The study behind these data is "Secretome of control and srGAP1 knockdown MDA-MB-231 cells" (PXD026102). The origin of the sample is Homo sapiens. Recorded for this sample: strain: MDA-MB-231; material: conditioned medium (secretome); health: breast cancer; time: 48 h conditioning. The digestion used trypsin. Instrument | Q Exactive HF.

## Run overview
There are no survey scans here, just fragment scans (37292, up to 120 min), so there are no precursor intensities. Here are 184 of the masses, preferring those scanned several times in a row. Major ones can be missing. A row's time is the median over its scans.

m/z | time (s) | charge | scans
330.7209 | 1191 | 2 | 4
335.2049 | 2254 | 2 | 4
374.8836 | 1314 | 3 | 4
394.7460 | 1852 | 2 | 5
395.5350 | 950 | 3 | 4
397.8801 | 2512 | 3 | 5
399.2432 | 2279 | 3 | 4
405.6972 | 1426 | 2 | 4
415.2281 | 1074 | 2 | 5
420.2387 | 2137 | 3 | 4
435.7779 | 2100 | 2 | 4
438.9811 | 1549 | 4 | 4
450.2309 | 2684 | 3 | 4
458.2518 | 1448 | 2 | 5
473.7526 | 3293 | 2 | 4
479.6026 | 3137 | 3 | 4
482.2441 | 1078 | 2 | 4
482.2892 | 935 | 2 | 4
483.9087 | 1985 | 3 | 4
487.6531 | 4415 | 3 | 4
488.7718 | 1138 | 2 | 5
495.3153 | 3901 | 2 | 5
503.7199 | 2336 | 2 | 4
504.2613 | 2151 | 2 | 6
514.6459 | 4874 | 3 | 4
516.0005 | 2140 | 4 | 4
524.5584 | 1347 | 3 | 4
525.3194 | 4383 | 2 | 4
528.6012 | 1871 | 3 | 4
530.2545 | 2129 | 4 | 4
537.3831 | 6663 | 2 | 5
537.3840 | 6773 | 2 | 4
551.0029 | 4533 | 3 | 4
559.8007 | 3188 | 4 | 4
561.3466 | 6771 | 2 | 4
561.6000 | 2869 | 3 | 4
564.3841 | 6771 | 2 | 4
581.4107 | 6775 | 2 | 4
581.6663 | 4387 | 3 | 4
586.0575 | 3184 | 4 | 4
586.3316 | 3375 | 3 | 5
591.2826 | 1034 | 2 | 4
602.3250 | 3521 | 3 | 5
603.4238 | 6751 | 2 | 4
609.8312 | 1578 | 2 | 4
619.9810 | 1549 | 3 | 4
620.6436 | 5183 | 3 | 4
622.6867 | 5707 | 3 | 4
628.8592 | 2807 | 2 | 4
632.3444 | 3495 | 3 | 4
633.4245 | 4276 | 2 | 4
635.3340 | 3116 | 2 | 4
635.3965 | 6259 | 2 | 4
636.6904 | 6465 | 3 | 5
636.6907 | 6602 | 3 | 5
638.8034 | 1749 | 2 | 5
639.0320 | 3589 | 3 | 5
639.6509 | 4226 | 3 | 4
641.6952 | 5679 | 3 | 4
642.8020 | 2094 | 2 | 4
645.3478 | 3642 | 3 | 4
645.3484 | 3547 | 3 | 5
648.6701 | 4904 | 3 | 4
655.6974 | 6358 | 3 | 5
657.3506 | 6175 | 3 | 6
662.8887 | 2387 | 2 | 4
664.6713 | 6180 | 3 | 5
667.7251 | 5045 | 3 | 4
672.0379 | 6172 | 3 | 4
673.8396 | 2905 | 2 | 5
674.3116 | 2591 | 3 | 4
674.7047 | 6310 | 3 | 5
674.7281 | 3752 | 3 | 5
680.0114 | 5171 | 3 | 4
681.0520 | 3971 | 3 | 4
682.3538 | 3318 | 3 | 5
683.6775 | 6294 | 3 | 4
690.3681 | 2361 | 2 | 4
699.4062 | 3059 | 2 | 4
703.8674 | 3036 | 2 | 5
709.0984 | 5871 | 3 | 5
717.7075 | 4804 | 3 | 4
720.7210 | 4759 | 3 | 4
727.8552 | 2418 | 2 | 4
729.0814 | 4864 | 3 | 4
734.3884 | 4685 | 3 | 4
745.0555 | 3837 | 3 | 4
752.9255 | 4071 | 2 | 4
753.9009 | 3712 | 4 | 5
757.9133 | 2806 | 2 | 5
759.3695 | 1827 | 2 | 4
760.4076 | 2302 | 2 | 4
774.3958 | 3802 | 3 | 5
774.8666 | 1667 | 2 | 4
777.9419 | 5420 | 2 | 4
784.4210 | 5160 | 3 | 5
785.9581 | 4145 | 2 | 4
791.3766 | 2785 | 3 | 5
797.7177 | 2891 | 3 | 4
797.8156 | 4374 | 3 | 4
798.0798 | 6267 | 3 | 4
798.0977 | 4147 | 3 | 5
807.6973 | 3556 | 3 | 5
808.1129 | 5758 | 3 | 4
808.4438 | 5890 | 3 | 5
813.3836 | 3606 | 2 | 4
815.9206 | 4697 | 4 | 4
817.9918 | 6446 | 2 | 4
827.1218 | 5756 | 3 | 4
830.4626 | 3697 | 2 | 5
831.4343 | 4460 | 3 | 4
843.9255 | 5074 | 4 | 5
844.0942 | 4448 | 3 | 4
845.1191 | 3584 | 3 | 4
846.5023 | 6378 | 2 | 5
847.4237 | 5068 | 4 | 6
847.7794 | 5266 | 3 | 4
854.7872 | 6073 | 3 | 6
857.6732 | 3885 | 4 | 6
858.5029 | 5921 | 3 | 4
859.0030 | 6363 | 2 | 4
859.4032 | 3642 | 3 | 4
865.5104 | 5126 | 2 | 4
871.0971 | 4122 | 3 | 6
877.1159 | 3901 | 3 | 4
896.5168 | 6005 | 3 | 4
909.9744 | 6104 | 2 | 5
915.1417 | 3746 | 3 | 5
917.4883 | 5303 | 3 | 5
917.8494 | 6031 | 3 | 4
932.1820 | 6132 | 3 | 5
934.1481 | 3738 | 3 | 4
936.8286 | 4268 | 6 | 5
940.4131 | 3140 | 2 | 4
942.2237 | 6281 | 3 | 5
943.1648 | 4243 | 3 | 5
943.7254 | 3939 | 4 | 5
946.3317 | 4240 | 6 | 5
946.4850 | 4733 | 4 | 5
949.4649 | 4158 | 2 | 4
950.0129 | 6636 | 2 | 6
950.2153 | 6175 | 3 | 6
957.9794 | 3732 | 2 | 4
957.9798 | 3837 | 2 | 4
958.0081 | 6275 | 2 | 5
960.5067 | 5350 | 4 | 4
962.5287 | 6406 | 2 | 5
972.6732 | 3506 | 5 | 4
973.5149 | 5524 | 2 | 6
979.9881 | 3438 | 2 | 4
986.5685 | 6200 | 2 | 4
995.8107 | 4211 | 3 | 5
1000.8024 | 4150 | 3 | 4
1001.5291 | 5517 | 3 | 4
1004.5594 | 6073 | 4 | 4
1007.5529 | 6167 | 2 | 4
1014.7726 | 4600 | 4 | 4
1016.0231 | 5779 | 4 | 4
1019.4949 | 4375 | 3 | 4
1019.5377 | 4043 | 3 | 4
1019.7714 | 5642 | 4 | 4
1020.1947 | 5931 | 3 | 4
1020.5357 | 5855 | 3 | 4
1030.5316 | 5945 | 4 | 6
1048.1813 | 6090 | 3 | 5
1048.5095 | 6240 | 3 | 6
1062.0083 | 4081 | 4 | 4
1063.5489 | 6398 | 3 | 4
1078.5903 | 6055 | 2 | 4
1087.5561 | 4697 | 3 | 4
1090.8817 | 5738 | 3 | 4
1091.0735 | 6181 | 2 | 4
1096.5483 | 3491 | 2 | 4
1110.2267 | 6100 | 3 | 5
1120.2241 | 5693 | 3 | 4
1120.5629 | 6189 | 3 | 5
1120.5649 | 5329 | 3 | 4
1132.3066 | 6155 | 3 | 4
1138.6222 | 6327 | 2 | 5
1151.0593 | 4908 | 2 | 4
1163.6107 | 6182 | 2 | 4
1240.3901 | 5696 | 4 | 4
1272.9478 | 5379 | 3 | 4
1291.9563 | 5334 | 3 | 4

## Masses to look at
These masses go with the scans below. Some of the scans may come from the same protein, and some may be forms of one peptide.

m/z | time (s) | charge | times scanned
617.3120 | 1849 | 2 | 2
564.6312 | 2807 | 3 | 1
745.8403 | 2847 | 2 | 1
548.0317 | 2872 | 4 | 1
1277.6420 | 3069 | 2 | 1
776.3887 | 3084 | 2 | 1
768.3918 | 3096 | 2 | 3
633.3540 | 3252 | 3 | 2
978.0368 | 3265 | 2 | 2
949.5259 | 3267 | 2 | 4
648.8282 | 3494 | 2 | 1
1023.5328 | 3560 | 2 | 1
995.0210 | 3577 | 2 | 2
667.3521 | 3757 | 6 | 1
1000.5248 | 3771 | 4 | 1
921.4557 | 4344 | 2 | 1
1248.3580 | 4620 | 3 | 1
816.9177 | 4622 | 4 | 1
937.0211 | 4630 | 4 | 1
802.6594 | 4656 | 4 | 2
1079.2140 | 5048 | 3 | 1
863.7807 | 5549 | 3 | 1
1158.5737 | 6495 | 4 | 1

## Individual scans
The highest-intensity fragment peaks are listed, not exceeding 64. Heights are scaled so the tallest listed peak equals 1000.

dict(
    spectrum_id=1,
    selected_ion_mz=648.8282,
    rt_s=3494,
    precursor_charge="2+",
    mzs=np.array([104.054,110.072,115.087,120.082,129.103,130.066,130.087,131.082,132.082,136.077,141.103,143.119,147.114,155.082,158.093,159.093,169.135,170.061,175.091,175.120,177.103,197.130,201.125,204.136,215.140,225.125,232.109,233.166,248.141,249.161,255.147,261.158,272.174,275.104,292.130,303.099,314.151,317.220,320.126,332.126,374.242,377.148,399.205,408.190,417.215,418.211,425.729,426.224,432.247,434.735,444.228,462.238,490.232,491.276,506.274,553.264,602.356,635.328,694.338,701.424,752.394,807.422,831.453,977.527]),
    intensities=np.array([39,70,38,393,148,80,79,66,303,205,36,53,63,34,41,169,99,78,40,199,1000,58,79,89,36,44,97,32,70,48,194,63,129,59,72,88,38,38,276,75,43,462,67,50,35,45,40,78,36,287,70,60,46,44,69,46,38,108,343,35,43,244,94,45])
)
Possible sequences:
1. [+57.0215]-FDGILGMAYPR	toss-up, 60%
2. FD[+57.0215]GILGMAYPR	long shot, 10%
Ion assignments for the leading candidate: 177.10 = a1; 377.15 = b3; 120.08 = immonium F; 694.34 = y6; 320.13 = b2; 807.42 = y7; 136.08 = immonium Y; 175.12 = y1; 255.15 = y2-NH3; 272.17 = y2; 292.13 = a2; 506.27 = y4; 462.24 = a4; 490.23 = b4; 418.21 = y3-NH3; 977.53 = y9; 158.09 = y1-NH3; 104.05 = immonium M

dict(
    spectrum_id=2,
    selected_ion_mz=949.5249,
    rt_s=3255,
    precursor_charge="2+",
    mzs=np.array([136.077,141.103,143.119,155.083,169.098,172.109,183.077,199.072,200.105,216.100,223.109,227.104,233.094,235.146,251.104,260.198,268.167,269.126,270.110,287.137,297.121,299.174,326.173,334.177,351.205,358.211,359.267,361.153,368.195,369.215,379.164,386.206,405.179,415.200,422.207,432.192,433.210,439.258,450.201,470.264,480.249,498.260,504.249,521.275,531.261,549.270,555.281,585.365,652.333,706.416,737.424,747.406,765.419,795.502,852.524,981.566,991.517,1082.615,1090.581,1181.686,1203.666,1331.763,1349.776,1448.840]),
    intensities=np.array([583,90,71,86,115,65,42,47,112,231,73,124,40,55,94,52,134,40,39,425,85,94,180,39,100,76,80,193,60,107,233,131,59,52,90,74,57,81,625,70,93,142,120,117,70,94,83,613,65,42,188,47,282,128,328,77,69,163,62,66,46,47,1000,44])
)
Possible sequences:
1. YSQAVPAVTEGPIPEVLK	near certain, 99%
Ion assignments: 1349.78 = y13; 450.20 = b4; 585.37 = y5; 136.08 = immonium Y; 287.14 = internal-SQA; 852.52 = y8; 379.16 = b3; 216.10 = internal-SQ; 361.15 = b3-H2O; 326.17 = internal-PEV; 1082.62 = y10; 498.26 = internal-PAVTE; 268.17 = internal-AVP; 386.21 = internal-SQAV; 795.50 = y7; 227.10 = internal-PE; 521.28 = a5; 169.10 = internal-PA; 200.11 = internal-QA; 369.22 = internal-PAVT; 299.17 = internal-QAV; 251.10 = b2; 549.27 = b5; 422.21 = a4; 141.10 = internal-PA-CO; 155.08 = internal-GP; 555.28 = internal-PAVTEG; 439.26 = internal-IPEV; 359.27 = y3; 981.57 = y9; 432.19 = b4-H2O; 223.11 = a2; 531.26 = b5-H2O; 1181.69 = y11; 172.11 = internal-QA-CO; 260.20 = y2; 1331.76 = y13-H2O; 1448.84 = y14; 269.13 = internal-SQA-H2O; 233.09 = b2-H2O

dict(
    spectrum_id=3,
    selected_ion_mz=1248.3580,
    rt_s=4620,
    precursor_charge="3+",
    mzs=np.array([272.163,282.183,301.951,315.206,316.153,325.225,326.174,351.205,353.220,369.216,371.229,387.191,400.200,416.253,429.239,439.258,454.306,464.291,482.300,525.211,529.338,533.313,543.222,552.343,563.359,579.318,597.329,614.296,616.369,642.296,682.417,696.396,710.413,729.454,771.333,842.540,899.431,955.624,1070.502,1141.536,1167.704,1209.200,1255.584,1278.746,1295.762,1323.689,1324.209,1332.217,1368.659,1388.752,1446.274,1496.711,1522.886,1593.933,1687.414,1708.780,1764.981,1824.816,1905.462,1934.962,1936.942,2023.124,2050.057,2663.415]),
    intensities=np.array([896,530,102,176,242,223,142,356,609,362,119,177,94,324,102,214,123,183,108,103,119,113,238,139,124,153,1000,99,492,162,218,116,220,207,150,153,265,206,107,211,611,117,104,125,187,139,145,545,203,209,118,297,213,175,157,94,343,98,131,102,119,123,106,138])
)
Possible sequences:
1. GLTVPIASIDIPSGWDVEKGNAGGIQPDLLISLTAPK	very likely, 90%
Ion assignments: 597.33 = internal-PIASID; 272.16 = b3; 1167.70 = y11; 353.22 = b4-H2O; 1332.22 = y26++; 282.18 = internal-PIA; 616.37 = y6; 369.22 = internal-PIAS; 1764.98 = y18; 416.25 = y4; 316.15 = internal-SID; 543.22 = internal-PSGWD; 439.26 = internal-IDIP; 1522.89 = y15; 1388.75 = y27++; 729.45 = y7; 955.62 = y9; 1295.76 = y12; 387.19 = internal-ASID; 315.21 = y3; 1593.93 = y16; 642.30 = internal-PSGWDV; 842.54 = y8; 326.17 = internal-DIP; 552.34 = internal-PDLLI; 1323.69 = y26-NH3++; 2663.42 = y26; 1278.75 = y12-NH3; 563.36 = b6-H2O; 529.34 = y5; 371.23 = b4; 1446.27 = y28++; 482.30 = internal-PIASI; 429.24 = internal-SIDI

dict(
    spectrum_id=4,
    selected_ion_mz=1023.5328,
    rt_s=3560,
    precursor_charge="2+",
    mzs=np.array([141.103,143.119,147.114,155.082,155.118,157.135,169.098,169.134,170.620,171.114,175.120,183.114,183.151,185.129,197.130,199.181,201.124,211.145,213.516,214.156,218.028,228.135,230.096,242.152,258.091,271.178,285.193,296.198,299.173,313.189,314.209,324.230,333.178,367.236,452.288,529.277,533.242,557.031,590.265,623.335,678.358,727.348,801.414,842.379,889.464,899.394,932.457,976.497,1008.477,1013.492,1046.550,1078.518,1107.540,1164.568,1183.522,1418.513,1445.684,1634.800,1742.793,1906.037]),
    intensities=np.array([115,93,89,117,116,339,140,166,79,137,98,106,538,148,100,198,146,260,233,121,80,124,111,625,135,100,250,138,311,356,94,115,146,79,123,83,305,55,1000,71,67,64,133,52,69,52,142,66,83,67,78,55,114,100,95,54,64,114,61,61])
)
Possible sequences:
1. AIGAVPLIQGEYMIPC[+57.0215]E[+57.0215]K	toss-up, 40%
Ion assignments: 590.27 = y4; 242.15 = b3; 313.19 = b4; 157.14 = a2; 299.17 = internal-IQG; 285.19 = a4; 185.13 = b2; 333.18 = y2; 228.14 = internal-GAV; 452.29 = internal-PLIQ; 214.16 = a3; 324.23 = internal-PLI; 1634.80 = y13; 1183.52 = y9; 147.11 = y1

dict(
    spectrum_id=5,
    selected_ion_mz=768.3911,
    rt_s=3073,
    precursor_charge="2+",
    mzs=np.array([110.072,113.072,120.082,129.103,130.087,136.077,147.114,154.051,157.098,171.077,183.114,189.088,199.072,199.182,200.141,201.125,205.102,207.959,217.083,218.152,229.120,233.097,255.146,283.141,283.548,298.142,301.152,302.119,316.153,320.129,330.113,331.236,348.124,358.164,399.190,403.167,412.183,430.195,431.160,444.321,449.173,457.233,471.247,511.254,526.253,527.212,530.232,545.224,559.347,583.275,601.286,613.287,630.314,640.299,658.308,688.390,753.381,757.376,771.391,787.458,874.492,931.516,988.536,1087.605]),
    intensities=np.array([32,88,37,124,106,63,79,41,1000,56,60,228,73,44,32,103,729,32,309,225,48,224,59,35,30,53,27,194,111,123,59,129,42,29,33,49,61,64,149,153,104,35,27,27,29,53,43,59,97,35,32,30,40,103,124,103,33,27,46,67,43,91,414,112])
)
Possible sequences:
1. TMSEVGGSVEDLIAK	near certain, 99%
Ion assignments: 157.10 = internal-VG; 205.10 = a2; 988.54 = y10; 217.08 = internal-SE; 189.09 = internal-SE-CO; 218.15 = y2; 233.10 = b2; 302.12 = b3-H2O; 444.32 = y4; 431.16 = b4-H2O; 331.24 = y3; 129.10 = y1-H2O; 320.13 = b3; 1087.61 = y11; 316.15 = internal-SEV; 130.09 = y1-NH3; 449.17 = b4; 688.39 = y6; 201.13 = y2-NH3; 559.35 = y5; 931.52 = y9; 147.11 = y1; 199.07 = internal-SE-H2O; 787.46 = y7; 330.11 = internal-MSE-H2O; 298.14 = internal-SEV-H2O; 229.12 = internal-EV; 530.23 = b5-H2O; 874.49 = y8; 348.12 = internal-MSE; 457.23 = internal-VEDL; 200.14 = y2-H2O; 358.16 = internal-EDL; 471.25 = internal-EDLI; 301.15 = internal-VGGS

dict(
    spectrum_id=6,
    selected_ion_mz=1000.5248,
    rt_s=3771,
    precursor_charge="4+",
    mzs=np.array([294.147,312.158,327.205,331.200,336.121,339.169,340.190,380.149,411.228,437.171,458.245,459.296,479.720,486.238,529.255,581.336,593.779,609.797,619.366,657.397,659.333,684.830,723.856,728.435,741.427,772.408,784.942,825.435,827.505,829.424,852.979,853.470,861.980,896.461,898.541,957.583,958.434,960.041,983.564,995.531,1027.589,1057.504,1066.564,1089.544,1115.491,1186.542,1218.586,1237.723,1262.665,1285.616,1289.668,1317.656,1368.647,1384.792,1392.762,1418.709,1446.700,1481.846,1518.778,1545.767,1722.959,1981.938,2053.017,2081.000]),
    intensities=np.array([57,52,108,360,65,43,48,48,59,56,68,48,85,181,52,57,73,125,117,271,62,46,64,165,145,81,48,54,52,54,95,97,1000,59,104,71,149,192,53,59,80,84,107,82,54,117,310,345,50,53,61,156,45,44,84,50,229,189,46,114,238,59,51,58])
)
Possible sequences:
1. FLPREEGPYEVEVTYDGVPVPGSPFPLEAVAPTKPSK	near certain, 99%
Ion assignments: 861.98 = y17++; 331.20 = y3; 1237.72 = y12; 1218.59 = b10; 657.40 = y6; 1722.96 = y17; 1446.70 = b12; 960.04 = y19++; 1481.85 = y14; 486.24 = internal-PGSPF; 728.44 = y7; 1317.66 = b11; 741.43 = y14++; 609.80 = b10++; 619.37 = y12++; 1545.77 = b13; 327.21 = internal-PTK; 898.54 = y9; 853.47 = y17-NH3++; 852.98 = y17-H2O++; 1089.54 = b9; 772.41 = b6; 1027.59 = y10; 336.12 = internal-YDG; 723.86 = b12++; 659.33 = b11++; 1289.67 = a11; 411.23 = internal-PLEA; 1981.94 = b17; 2081.00 = b18; 581.34 = internal-PLEAVA; 437.17 = internal-TYDG; 829.42 = b7; 827.51 = y8; 2053.02 = a18; 1418.71 = a12; 340.19 = internal-PLE; 380.15 = internal-TYD; 784.94 = y15++; 459.30 = y4; 1384.79 = y13; 339.17 = internal-PGSP

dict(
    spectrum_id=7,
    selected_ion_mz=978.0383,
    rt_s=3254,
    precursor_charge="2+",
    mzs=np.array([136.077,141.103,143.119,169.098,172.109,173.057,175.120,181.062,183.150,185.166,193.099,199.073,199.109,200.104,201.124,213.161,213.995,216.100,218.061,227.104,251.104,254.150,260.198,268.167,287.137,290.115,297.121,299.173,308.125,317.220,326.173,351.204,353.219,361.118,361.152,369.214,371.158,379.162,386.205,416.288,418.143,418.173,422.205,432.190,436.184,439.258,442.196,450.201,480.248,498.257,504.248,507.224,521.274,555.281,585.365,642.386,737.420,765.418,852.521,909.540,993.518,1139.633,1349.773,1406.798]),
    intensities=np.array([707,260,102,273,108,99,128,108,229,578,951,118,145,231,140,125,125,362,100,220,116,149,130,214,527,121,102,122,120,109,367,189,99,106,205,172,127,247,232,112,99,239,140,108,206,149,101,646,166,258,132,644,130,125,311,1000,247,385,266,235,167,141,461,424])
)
Possible sequences:
1. YSQAVPAVTEGPIPE[+57.0215]VLK	long shot, 30%
2. YSQAVPAVTEGPIPEVLK[+57.0215]	long shot, 20%
Ion assignments for the leading candidate: 642.39 = y5; 136.08 = immonium Y; 450.20 = b4; 287.14 = internal-SQA; 1406.80 = y13; 852.52 = y7; 498.26 = internal-PAVTE; 379.16 = b3; 909.54 = y8; 386.21 = internal-SQAV; 268.17 = internal-AVP; 361.15 = b3-H2O; 369.21 = internal-PAVT; 1139.63 = y10; 422.21 = a4; 260.20 = y2; 555.28 = internal-PAVTEG; 299.17 = internal-QAV; 251.10 = b2; 432.19 = b4-H2O

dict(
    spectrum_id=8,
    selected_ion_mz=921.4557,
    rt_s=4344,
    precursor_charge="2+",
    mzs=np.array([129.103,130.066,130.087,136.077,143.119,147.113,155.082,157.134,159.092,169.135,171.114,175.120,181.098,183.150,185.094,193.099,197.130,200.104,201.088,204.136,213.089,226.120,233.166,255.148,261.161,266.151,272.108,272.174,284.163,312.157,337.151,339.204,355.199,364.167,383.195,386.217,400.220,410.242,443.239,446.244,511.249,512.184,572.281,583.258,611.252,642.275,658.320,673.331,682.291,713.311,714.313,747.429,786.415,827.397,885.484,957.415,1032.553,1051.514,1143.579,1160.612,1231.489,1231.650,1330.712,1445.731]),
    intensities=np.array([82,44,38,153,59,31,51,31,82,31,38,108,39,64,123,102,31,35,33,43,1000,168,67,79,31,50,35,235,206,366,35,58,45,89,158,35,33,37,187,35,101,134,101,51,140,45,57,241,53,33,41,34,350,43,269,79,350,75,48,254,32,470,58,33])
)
Possible sequences:
1. C[+39.9949]GVPDVAQFVLTEGNPR	likely, 70%
Ion assignments: 213.09 = internal-PD; 1231.65 = y11; 312.16 = internal-VPD; 786.42 = y7; 1032.55 = y9; 885.48 = y8; 1160.61 = y10; 673.33 = y6; 272.17 = y2; 443.24 = y4; 383.20 = internal-PDVA; 611.25 = b6; 512.18 = b5; 185.09 = internal-PD-CO; 175.12 = y1; 572.28 = y5; 255.15 = y2-NH3; 957.42 = b9; 143.12 = internal-VA-CO; 1330.71 = y12; 658.32 = internal-PDVAQF; 682.29 = b7; 583.26 = a6; 1143.58 = y10-NH3; 171.11 = internal-VA; 446.24 = internal-VAQF; 200.10 = internal-AQ; 386.22 = y3; 272.11 = a3; 197.13 = internal-VP; 169.14 = internal-VP-CO

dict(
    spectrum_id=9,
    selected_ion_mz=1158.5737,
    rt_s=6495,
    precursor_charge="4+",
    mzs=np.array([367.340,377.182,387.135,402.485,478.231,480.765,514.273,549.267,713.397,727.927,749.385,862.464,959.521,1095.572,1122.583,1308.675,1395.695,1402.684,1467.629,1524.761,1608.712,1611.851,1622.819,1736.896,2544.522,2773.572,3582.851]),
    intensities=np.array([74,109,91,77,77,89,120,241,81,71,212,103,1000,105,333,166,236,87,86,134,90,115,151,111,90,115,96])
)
Possible sequences:
1. GNVLFTVENTDPEC[+57.0215]YWLTNWIETILVQSWYPITVATN[+0.9840]SR	very likely, 85%
Ion assignments: 959.52 = y9; 1122.58 = y10; 549.27 = y5; 1395.70 = y12; 749.39 = y7; 1308.68 = y11; 1622.82 = y14; 514.27 = b5-NH3; 377.18 = y3; 862.46 = y8; 387.14 = internal-PEC[+57.0215]; 713.40 = b7-H2O; 478.23 = y4

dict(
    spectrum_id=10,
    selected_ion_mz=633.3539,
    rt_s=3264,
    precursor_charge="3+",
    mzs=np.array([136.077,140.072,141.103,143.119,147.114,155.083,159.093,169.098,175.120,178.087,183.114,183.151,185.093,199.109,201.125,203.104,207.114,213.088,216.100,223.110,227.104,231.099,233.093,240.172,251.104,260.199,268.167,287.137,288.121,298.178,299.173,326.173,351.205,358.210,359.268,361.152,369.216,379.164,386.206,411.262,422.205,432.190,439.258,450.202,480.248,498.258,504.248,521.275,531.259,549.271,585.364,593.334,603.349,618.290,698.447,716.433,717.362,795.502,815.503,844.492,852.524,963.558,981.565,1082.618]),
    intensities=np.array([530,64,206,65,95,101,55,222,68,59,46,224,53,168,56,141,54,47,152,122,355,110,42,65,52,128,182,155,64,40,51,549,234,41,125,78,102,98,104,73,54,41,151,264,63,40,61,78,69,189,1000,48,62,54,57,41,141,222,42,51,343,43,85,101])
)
The same neutral mass as scan 2, at another charge and at about the same time. Recurring here: scan 2's b5, y2, y3, y5, y7, y8, y9 and y10.
Possible sequences:
1. YSQAVPAVTEGPIPEVLK	near certain, 99%
Ion assignments: 585.36 = y5; 326.17 = internal-PEV; 136.08 = immonium Y; 227.10 = internal-PE; 852.52 = y8; 450.20 = b4; 169.10 = internal-PA; 795.50 = y7; 141.10 = internal-PA-CO; 549.27 = b5; 268.17 = internal-AVP; 199.11 = internal-PE-CO; 287.14 = internal-SQA; 216.10 = internal-SQ; 439.26 = internal-IPEV; 203.10 = internal-TE-CO; 717.36 = b7; 260.20 = y2; 359.27 = y3; 223.11 = a2; 231.10 = internal-TE; 386.21 = internal-SQAV; 369.22 = internal-PAVT; 155.08 = internal-GP; 1082.62 = y10; 379.16 = b3; 147.11 = y1; 981.57 = y9; 521.28 = a5; 361.15 = b3-H2O; 531.26 = b5-H2O; 288.12 = internal-TEG; 698.45 = y6; 201.13 = internal-VT; 422.21 = a4; 251.10 = b2; 299.17 = internal-QAV; 213.09 = internal-TE-H2O; 183.11 = internal-VT-H2O; 963.56 = y9-H2O; 233.09 = b2-H2O; 432.19 = b4-H2O; 498.26 = internal-PAVTE

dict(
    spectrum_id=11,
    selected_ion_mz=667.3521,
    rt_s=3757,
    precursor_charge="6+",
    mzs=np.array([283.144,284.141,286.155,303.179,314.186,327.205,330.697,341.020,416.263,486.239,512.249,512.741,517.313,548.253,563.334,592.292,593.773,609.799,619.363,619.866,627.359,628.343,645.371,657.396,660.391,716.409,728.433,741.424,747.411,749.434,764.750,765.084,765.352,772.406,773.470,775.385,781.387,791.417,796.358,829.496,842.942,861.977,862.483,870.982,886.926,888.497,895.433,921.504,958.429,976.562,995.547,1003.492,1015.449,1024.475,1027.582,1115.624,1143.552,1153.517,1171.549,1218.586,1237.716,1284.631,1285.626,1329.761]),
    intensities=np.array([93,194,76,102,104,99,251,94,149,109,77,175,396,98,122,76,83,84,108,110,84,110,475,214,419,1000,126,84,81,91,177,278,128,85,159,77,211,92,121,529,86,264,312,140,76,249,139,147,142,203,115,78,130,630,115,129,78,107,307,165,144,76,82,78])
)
Same neutral mass as scan 6, in a different charge state and at about the same time. The peaks in common include scan 6's b10++, y6, y7, y10, y12, y12++, y14++ and y17++.
Possible sequences:
1. FLPREEGPYEVEVTYDGVPVPGSPFPLEAVAPTKPSK	toss-up, 60%
Ion assignments: 862.48 = y17++ 13C; 861.98 = y17++; 657.40 = y6; 1218.59 = b10; 1237.72 = y12; 728.43 = y7; 1027.58 = y10; 619.87 = y12++ 13C; 619.36 = y12++; 772.41 = b6; 609.80 = b10++; 741.42 = y14++

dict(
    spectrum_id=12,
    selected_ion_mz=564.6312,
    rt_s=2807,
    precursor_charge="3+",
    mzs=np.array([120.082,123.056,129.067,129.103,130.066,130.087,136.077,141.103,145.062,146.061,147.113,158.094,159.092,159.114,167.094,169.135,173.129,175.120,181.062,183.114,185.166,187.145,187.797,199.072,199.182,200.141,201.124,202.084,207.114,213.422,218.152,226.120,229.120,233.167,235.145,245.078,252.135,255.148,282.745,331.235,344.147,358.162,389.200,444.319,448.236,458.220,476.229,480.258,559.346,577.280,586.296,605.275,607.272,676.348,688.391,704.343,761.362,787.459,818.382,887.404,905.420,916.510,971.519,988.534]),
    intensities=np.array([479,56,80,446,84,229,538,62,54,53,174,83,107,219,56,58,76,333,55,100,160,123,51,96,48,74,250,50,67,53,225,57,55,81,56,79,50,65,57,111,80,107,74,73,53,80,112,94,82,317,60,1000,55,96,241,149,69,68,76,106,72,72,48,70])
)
Relative to scan 5, the neutral mass is about 156.10 Da heavier. Shared peaks include scan 5's y1, y2, y3, y4, y5, y6, y7 and y10. Shifted by that mass: scan 5's b2 to 389.20 (b3 here), b3 to 476.23 (b4 here), b4 to 605.28 (b5 here).
Possible sequences:
1. RTMSEVGGSVEDLIAK	near certain, 99%
Ion assignments: 605.28 = b5; 129.10 = y1-H2O; 577.28 = a5; 201.12 = y2-NH3; 688.39 = y6; 130.09 = y1-NH3; 218.15 = y2; 147.11 = y1; 704.34 = b6; 476.23 = b4; 331.24 = y3; 358.16 = internal-EDL; 887.40 = b9-H2O; 676.35 = a6; 559.35 = y5; 458.22 = b4-H2O; 344.15 = internal-VED; 818.38 = b8; 200.14 = y2-H2O; 389.20 = b3; 444.32 = y4; 905.42 = b9; 988.53 = y10; 761.36 = b7; 787.46 = y7; 448.24 = a4; 202.08 = internal-GGS; 971.52 = y10-NH3

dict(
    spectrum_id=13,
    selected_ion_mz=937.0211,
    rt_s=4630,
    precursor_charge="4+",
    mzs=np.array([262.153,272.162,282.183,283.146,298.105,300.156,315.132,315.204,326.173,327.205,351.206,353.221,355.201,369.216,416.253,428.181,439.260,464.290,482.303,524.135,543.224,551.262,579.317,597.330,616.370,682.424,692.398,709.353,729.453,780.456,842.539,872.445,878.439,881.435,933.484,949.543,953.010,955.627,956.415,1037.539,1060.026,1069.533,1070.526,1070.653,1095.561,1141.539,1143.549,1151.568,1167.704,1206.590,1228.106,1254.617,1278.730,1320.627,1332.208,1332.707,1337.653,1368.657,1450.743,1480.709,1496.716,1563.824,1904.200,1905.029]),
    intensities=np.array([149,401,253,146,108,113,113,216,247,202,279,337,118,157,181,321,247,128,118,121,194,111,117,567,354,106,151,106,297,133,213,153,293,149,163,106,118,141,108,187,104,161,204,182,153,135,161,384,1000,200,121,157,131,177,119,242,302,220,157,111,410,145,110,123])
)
Possible sequences:
1. GLTVPIASIDIPSGWDVEKGNAGGIQPDLLISLTAPK picked at isotope +2	likely, 80%
2. GLTVPIASIDIPSGWDVEKGN[+0.9840]AGGIQPDLLISLTAPK picked at isotope +1	long shot, 10%
Ion assignments for the leading candidate: 1167.70 = y11; 597.33 = internal-PIASID; 272.16 = b3; 616.37 = y6; 353.22 = b4-H2O; 729.45 = y7; 282.18 = internal-PIA; 439.26 = internal-IDIP; 326.17 = internal-DIP; 1332.71 = y26++ 13C; 315.20 = y3; 842.54 = y8; 543.22 = internal-PSGWD; 1070.65 = y10; 416.25 = y4; 369.22 = internal-PIAS; 955.63 = y9; 1278.73 = y12-NH3; 1332.21 = y26++; 482.30 = internal-PIASI; 355.20 = internal-IPSG; 949.54 = b10-H2O

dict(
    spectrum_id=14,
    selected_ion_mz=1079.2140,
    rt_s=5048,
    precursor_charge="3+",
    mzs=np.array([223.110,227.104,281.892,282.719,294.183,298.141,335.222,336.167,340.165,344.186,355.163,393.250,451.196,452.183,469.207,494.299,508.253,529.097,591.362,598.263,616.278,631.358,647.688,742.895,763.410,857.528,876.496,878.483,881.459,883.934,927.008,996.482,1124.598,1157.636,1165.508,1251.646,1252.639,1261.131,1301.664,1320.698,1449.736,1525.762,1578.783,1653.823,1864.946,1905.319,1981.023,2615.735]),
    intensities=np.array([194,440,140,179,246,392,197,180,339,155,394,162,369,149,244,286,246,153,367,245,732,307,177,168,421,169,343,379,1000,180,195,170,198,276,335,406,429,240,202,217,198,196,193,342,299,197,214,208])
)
Possible sequences:
1. [+27.9949]-TPAGNFVTLEEGKGDLEEYGQDLLHTVFK	very likely, 90%
Ion assignments: 616.28 = b6; 227.10 = b2; 355.16 = b4; 298.14 = b3; 451.20 = b5-H2O; 340.17 = internal-PAGN; 631.36 = y5; 494.30 = y4; 1157.64 = y10; 294.18 = y2; 598.26 = b6-H2O; 469.21 = b5; 1261.13 = y22++; 1320.70 = y11; 1301.66 = y23-H2O++; 1449.74 = y12; 1578.78 = y13; 857.53 = y7; 393.25 = y3; 344.19 = internal-TLE; 452.18 = b5-NH3

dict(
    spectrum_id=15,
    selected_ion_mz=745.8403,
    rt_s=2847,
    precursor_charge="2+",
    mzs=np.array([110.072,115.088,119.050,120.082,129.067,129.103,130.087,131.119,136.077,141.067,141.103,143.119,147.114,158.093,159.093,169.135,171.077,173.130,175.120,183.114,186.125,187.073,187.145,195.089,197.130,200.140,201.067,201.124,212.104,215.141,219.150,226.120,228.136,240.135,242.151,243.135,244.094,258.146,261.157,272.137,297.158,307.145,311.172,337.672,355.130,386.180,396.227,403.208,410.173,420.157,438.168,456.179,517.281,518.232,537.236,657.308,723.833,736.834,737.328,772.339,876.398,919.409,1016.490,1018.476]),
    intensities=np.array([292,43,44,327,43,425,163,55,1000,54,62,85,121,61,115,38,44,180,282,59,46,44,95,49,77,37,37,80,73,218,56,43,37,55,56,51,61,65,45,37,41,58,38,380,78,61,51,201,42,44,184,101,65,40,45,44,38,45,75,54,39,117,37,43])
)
Possible sequences:
1. [+27.9949]-YYTVFDRDNNR	very likely, 90%
Ion assignments: 136.08 = immonium Y; 337.67 = y5++; 120.08 = immonium F; 175.12 = y1; 403.21 = y3; 438.17 = b3-H2O; 173.13 = internal-TV-CO; 919.41 = y7-NH3; 456.18 = b3; 201.12 = internal-TV; 355.13 = b2; 737.33 = p-NH3++; 158.09 = y1-NH3; 386.18 = y3-NH3; 183.11 = internal-TV-H2O; 772.34 = y6-NH3; 736.83 = p-H2O++; 537.24 = b4-H2O; 657.31 = y5-NH3; 1018.48 = y8-NH3; 518.23 = y4; 272.14 = y2-NH3

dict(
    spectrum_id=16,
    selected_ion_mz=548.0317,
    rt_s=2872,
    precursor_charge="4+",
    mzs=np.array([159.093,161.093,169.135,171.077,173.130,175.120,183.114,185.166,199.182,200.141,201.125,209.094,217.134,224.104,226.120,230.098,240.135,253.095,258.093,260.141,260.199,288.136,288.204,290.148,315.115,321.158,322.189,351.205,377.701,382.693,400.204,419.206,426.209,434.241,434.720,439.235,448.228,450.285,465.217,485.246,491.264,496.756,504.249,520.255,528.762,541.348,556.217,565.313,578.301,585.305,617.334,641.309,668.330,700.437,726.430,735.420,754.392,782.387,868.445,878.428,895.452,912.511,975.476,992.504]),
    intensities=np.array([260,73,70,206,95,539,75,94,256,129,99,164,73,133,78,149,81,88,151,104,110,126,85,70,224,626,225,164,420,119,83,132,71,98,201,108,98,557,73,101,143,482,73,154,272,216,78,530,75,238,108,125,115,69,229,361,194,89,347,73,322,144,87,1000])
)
Possible sequences:
1. LQELEANPPSDVYLSSRDR	toss-up, 45%
Ion assignments: 992.50 = b9; 175.12 = y1; 895.45 = b8; 975.48 = b9-NH3; 878.43 = b8-NH3; 290.15 = y2

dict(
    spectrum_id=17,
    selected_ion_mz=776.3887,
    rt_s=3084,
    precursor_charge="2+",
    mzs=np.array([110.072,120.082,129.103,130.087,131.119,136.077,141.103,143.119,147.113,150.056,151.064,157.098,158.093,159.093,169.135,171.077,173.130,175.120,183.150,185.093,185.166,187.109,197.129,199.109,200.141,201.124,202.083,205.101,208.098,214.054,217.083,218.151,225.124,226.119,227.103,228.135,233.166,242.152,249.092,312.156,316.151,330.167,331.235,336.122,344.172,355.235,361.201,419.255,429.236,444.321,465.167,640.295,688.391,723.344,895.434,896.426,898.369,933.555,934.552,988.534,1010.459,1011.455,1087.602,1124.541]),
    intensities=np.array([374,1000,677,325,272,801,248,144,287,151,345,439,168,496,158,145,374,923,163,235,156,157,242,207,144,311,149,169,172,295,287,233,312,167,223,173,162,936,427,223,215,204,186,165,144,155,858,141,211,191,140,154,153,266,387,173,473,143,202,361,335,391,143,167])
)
Against scan 5, the neutral mass is about 16.00 Da heavier. The peaks in common include scan 5's y1, y2, y3, y4, y6, y10 and y11. Moved by the same mass: scan 5's b2 to 249.09, b3 to 336.12, b4 to 465.17.
Possible sequences:
1. TM[+15.9949]SEVGGSVEDLIAK	near certain, 99%
Ion assignments: 129.10 = y1-H2O; 249.09 = b2; 988.53 = y10; 130.09 = y1-NH3; 201.12 = y2-NH3; 147.11 = y1; 185.09 = b2-CH4SO; 218.15 = y2; 429.24 = y8-NH3++; 444.32 = y4; 331.24 = y3; 336.12 = b3; 688.39 = y6; 200.14 = y2-H2O; 1087.60 = y11; 465.17 = b4

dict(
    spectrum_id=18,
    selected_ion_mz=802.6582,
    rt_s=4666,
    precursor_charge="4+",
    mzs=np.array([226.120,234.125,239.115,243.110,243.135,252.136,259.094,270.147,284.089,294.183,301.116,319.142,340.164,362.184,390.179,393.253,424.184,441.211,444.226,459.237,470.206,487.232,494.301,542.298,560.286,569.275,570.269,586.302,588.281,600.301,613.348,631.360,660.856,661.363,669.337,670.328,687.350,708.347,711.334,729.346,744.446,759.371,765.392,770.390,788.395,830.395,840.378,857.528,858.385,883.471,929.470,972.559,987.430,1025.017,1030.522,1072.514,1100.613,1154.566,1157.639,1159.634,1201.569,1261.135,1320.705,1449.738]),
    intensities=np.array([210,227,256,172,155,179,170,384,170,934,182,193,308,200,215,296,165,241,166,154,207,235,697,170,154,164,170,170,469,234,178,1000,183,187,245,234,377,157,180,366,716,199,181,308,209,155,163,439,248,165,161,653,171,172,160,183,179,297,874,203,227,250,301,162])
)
Against scan 14, this peptide measures about 28.02 Da lighter. Shared peaks include that scan's y3, y4, y5, y7, y10, y11, y12 and y22++.
Possible sequences:
1. TPAGNFVTLEEGKGDLEEYGQDLLHTVFK	near certain, 99%
Ion assignments: 631.36 = y5; 294.18 = y2; 1157.64 = y10; 744.45 = y6; 494.30 = y4; 972.56 = y8; 588.28 = b6; 857.53 = y7; 270.15 = b3; 687.35 = b7; 340.16 = internal-PAGN; 770.39 = b8-H2O; 1320.71 = y11; 393.25 = y3; 239.12 = internal-HT; 1261.14 = y22++; 669.34 = b7-H2O; 441.21 = b5; 487.23 = internal-PAGNF; 670.33 = b7-NH3; 390.18 = internal-AGNF; 226.12 = internal-PAG; 788.40 = b8; 319.14 = internal-GNF; 661.36 = y11++ 13C; 660.86 = y11++; 301.12 = internal-GQD; 252.14 = b3-H2O; 1100.61 = y9; 613.35 = y5-H2O; 1025.02 = y18++; 243.11 = internal-AGN; 259.09 = internal-EE; 570.27 = b6-H2O; 586.30 = internal-PAGNFV; 542.30 = y9-NH3++; 883.47 = b9-H2O; 424.18 = b5-NH3; 1449.74 = y12; 1030.52 = b10; 243.14 = internal-LE; 560.29 = a6

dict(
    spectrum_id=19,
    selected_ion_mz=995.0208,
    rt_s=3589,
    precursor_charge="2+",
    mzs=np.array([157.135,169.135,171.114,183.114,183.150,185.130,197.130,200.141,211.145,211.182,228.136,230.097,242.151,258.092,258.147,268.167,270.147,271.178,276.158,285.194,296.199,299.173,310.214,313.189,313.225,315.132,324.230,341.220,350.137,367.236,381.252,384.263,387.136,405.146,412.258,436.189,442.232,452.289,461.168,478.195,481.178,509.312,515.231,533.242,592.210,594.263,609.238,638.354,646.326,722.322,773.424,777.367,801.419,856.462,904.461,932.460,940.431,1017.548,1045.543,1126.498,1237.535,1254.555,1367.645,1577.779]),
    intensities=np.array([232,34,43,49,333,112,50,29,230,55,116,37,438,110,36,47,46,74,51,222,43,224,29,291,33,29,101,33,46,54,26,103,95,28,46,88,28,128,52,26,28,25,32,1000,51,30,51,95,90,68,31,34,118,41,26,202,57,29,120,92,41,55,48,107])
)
Possible sequences:
1. AIGAVPLIQGEYMIPC[+57.0215]EK	near certain, 99%
Ion assignments: 533.24 = y4; 242.15 = b3; 183.15 = internal-PL-CO; 313.19 = b4; 157.14 = a2; 211.15 = internal-PL; 299.17 = internal-IQG; 285.19 = a4; 452.29 = internal-PLIQ; 228.14 = internal-GAV; 185.13 = b2; 258.09 = internal-PC[+57.0215]; 1577.78 = y13; 384.26 = a5; 324.23 = internal-PLI; 387.14 = internal-PC[+57.0215]E; 638.35 = internal-PLIQGE; 1126.50 = y9; 646.33 = y5; 436.19 = y3; 940.43 = y7; 1254.56 = y10; 276.16 = y2; 197.13 = internal-VP; 1367.65 = y11; 268.17 = internal-AVP; 412.26 = b5; 350.14 = internal-GEY; 171.11 = internal-IG; 1237.54 = y10-NH3; 230.10 = internal-PC[+57.0215]-CO; 258.15 = y2-H2O; 777.37 = y6; 169.14 = internal-VP-CO; 341.22 = internal-IGAV; 515.23 = y4-H2O; 310.21 = internal-VPL; 315.13 = internal-QGE; 481.18 = internal-GEYM; 381.25 = internal-AVPL; 478.20 = internal-QGEY; 509.31 = b6

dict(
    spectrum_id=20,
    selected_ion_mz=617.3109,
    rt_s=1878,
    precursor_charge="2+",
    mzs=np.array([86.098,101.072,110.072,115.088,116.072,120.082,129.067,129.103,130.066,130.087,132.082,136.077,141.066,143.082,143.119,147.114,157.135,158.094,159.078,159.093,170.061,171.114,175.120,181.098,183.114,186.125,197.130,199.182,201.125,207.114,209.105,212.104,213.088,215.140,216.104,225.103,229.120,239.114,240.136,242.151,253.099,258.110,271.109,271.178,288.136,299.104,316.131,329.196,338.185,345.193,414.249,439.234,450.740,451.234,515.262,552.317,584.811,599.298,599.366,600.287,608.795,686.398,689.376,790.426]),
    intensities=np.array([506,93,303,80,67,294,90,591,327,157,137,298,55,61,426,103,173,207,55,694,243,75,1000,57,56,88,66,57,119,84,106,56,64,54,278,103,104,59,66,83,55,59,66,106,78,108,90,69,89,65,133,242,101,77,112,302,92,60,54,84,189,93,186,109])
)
Possible sequences:
1. WEQTHLTYR	near certain, 99%
Ion assignments: 175.12 = y1; 159.09 = immonium W; 86.10 = immonium L/I; 110.07 = immonium H; 552.32 = y4; 136.08 = immonium Y; 439.23 = y3; 158.09 = y1-NH3; 608.80 = p-NH3++; 689.38 = y5; 515.26 = y8-H2O++; 790.43 = y6; 450.74 = y7-H2O++; 101.07 = immonium Q; 316.13 = b2; 338.19 = y2; 288.14 = a2; 451.23 = y7-NH3++; 197.13 = internal-LT-H2O; 345.19 = y5++; 258.11 = internal-EQ; 239.11 = internal-TH; 215.14 = internal-LT

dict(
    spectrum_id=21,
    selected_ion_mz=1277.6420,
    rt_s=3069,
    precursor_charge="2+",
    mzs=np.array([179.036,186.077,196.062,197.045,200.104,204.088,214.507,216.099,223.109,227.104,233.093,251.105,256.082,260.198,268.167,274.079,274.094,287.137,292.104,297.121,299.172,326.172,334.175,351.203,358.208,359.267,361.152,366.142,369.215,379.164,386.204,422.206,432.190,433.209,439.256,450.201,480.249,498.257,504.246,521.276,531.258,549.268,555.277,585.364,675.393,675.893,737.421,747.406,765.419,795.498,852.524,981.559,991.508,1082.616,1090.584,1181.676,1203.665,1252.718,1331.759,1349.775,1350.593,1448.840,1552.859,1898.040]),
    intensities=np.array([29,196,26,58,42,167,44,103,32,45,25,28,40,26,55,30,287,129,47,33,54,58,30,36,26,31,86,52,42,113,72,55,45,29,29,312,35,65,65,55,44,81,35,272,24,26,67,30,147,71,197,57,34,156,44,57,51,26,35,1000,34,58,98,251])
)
Possible sequences:
1. YSQAVPAVTEGPIPEVLK with O-linked sugar of composition HexNAc1Hex1NeuAc1 (+656.228 Da); the site is not settled	very likely, 90%
Ion assignments: 1349.78 = y13; 450.20 = b4; 274.09 = NeuAc-H2O oxonium; 585.36 = y5; 1898.04 = Y0; 852.52 = y8; 186.08 = HexNAc-H2O oxonium; 204.09 = HexNAc oxonium; 1082.62 = y10; 287.14 = internal-SQA; 379.16 = b3; 216.10 = internal-SQ; 361.15 = b3-H2O; 549.27 = b5; 386.20 = internal-SQAV; 795.50 = y7; 498.26 = internal-PAVTE; 326.17 = internal-PEV; 1448.84 = y14; 1181.68 = y11; 981.56 = y9; 521.28 = a5; 268.17 = internal-AVP; 422.21 = a4; 299.17 = internal-QAV; 366.14 = HexHexNAc oxonium; 292.10 = NeuAc oxonium; 432.19 = b4-H2O; 227.10 = internal-PE; 531.26 = b5-H2O; 200.10 = internal-QA; 369.22 = internal-PAVT; 1331.76 = y13-H2O; 555.28 = internal-PAVTEG; 223.11 = a2; 359.27 = y3; 439.26 = internal-IPEV; 251.11 = b2; 1252.72 = y12; 260.20 = y2; 675.89 = y13++ 13C; 233.09 = b2-H2O; 675.39 = y13++

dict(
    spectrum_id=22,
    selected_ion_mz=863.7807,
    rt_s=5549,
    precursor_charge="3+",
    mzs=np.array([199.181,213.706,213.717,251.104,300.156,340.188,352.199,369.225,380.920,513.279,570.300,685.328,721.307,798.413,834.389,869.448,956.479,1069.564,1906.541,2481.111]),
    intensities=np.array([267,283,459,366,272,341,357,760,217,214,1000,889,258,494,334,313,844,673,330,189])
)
Possible sequences:
1. ALDYEELPELSFILSALDGGSPPR	very likely, 90%
Ion assignments: 570.30 = y6; 685.33 = y7; 956.48 = y10; 369.23 = y3; 1069.56 = y11; 798.41 = y8; 352.20 = y3-NH3; 340.19 = internal-ELP; 834.39 = b7; 869.45 = y9; 300.16 = b3; 721.31 = b6; 513.28 = y5

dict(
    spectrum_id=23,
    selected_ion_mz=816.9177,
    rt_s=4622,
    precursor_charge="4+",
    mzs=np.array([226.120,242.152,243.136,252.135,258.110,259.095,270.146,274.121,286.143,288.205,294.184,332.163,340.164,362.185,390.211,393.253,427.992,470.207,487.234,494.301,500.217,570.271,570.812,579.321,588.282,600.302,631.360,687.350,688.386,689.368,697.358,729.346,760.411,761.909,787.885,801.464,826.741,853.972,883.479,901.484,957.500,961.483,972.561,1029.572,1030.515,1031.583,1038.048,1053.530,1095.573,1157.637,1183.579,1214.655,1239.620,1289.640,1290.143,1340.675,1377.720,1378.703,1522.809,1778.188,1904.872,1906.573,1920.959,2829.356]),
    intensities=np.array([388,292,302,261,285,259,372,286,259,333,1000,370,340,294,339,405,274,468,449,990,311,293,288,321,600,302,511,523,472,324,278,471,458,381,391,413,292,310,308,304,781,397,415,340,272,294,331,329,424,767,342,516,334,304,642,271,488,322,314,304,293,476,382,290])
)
Compared with scan 18, this peptide measures about 57.04 Da heavier. Recurring here: that scan's b3, b6, b7, b10, y2, y3 and y4. Moved by the same mass, divided by the ion's charge: that scan's y5 to 688.39, y9 to 1157.64, y10 to 1214.66, y11 to 1377.72, y11++ to 689.37.
Possible sequences:
1. TPAGNFVTLEEGKGDLEEYGQDLLH[+57.0215]TVFK	likely, 70%
Ion assignments: 294.18 = y2; 494.30 = y4; 1157.64 = y9; 1290.14 = y22++ 13C; 588.28 = b6; 687.35 = b7; 1214.66 = y10; 1377.72 = y11; 688.39 = y5; 487.23 = internal-PAGNF; 801.46 = y6; 393.25 = y3; 226.12 = internal-PAG; 1920.96 = y16; 270.15 = b3; 340.16 = internal-PAGN; 1029.57 = y8; 1053.53 = y18++; 689.37 = y11++; 579.32 = y9++; 883.48 = b9-H2O; 901.48 = b9; 1289.64 = y22++; 243.14 = internal-LE; 570.27 = b6-H2O; 242.15 = a3; 570.81 = y9-NH3++; 1030.52 = b10; 252.14 = b3-H2O; 286.14 = internal-GDL; 259.10 = internal-EE

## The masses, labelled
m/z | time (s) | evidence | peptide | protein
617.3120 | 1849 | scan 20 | WEQTHLTYR | MMP1
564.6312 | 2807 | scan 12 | RTMSEVGGSVEDLIAK | CTSD
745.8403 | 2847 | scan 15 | [+27.9949]-YYTVFDRDNNR | CTSD
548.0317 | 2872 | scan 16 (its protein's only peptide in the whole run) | LQELEANPPSDVYLSSRDR (only a guess) | KDM1A, if the peptide is right (rests on one peptide)
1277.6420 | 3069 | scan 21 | YSQAVPAVTEGPIPEVLK plus O-linked sugar of composition HexNAc1Hex1NeuAc1 (+656.228 Da), site not determined | CTSD
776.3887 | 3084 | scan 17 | TM[+15.9949]SEVGGSVEDLIAK | CTSD
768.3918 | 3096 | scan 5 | TMSEVGGSVEDLIAK | CTSD
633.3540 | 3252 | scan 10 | YSQAVPAVTEGPIPEVLK | CTSD
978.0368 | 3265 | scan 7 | YSQAVPAVTEGPIPE[+57.0215]VLK (only a guess) | CTSD, if the peptide is right
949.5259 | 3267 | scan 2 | YSQAVPAVTEGPIPEVLK | CTSD
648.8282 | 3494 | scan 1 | [+57.0215]-FDGILGMAYPR (uncertain) | CTSD, if the peptide is right
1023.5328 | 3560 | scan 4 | AIGAVPLIQGEYMIPC[+57.0215]E[+57.0215]K (only a guess) | CTSD, if the peptide is right
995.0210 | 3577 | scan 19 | AIGAVPLIQGEYMIPC[+57.0215]EK | CTSD
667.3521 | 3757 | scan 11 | FLPREEGPYEVEVTYDGVPVPGSPFPLEAVAPTKPSK (uncertain) | FLNA, if the peptide is right
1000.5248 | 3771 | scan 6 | FLPREEGPYEVEVTYDGVPVPGSPFPLEAVAPTKPSK | FLNA
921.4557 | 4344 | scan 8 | C[+39.9949]GVPDVAQFVLTEGNPR (uncertain) | MMP1, if the peptide is right
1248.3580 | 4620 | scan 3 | GLTVPIASIDIPSGWDVEKGNAGGIQPDLLISLTAPK | NAXE
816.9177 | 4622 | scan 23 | TPAGNFVTLEEGKGDLEEYGQDLLH[+57.0215]TVFK (uncertain) | NAMPT, if the peptide is right
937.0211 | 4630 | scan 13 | GLTVPIASIDIPSGWDVEKGNAGGIQPDLLISLTAPK picked at isotope +2 (uncertain) | NAXE
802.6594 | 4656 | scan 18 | TPAGNFVTLEEGKGDLEEYGQDLLHTVFK | NAMPT
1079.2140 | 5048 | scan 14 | [+27.9949]-TPAGNFVTLEEGKGDLEEYGQDLLHTVFK | NAMPT
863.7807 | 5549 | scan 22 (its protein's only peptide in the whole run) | ALDYEELPELSFILSALDGGSPPR | PCDHB11 (rests on one peptide)
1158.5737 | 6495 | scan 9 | GNVLFTVENTDPEC[+57.0215]YWLTNWIETILVQSWYPITVATN[+0.9840]SR | NAMPT

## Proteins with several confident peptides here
- Scans 2, 5, 10, 12, 15, 17, 19 and 21: 5 peptides of Cathepsin D (CTSD, P07339). These scans cover residues 34-49, 55-72, 314-331 and 393-403 of its 412 residues. Scans 1, 4 and 7 may belong here too.
- Scans 9, 14 and 18: 2 peptides of Nicotinamide phosphoribosyltransferase (NAMPT, P43490). These scans cover residues 128-166 and 435-463 of its 491 residues. Scan 23 may belong here too.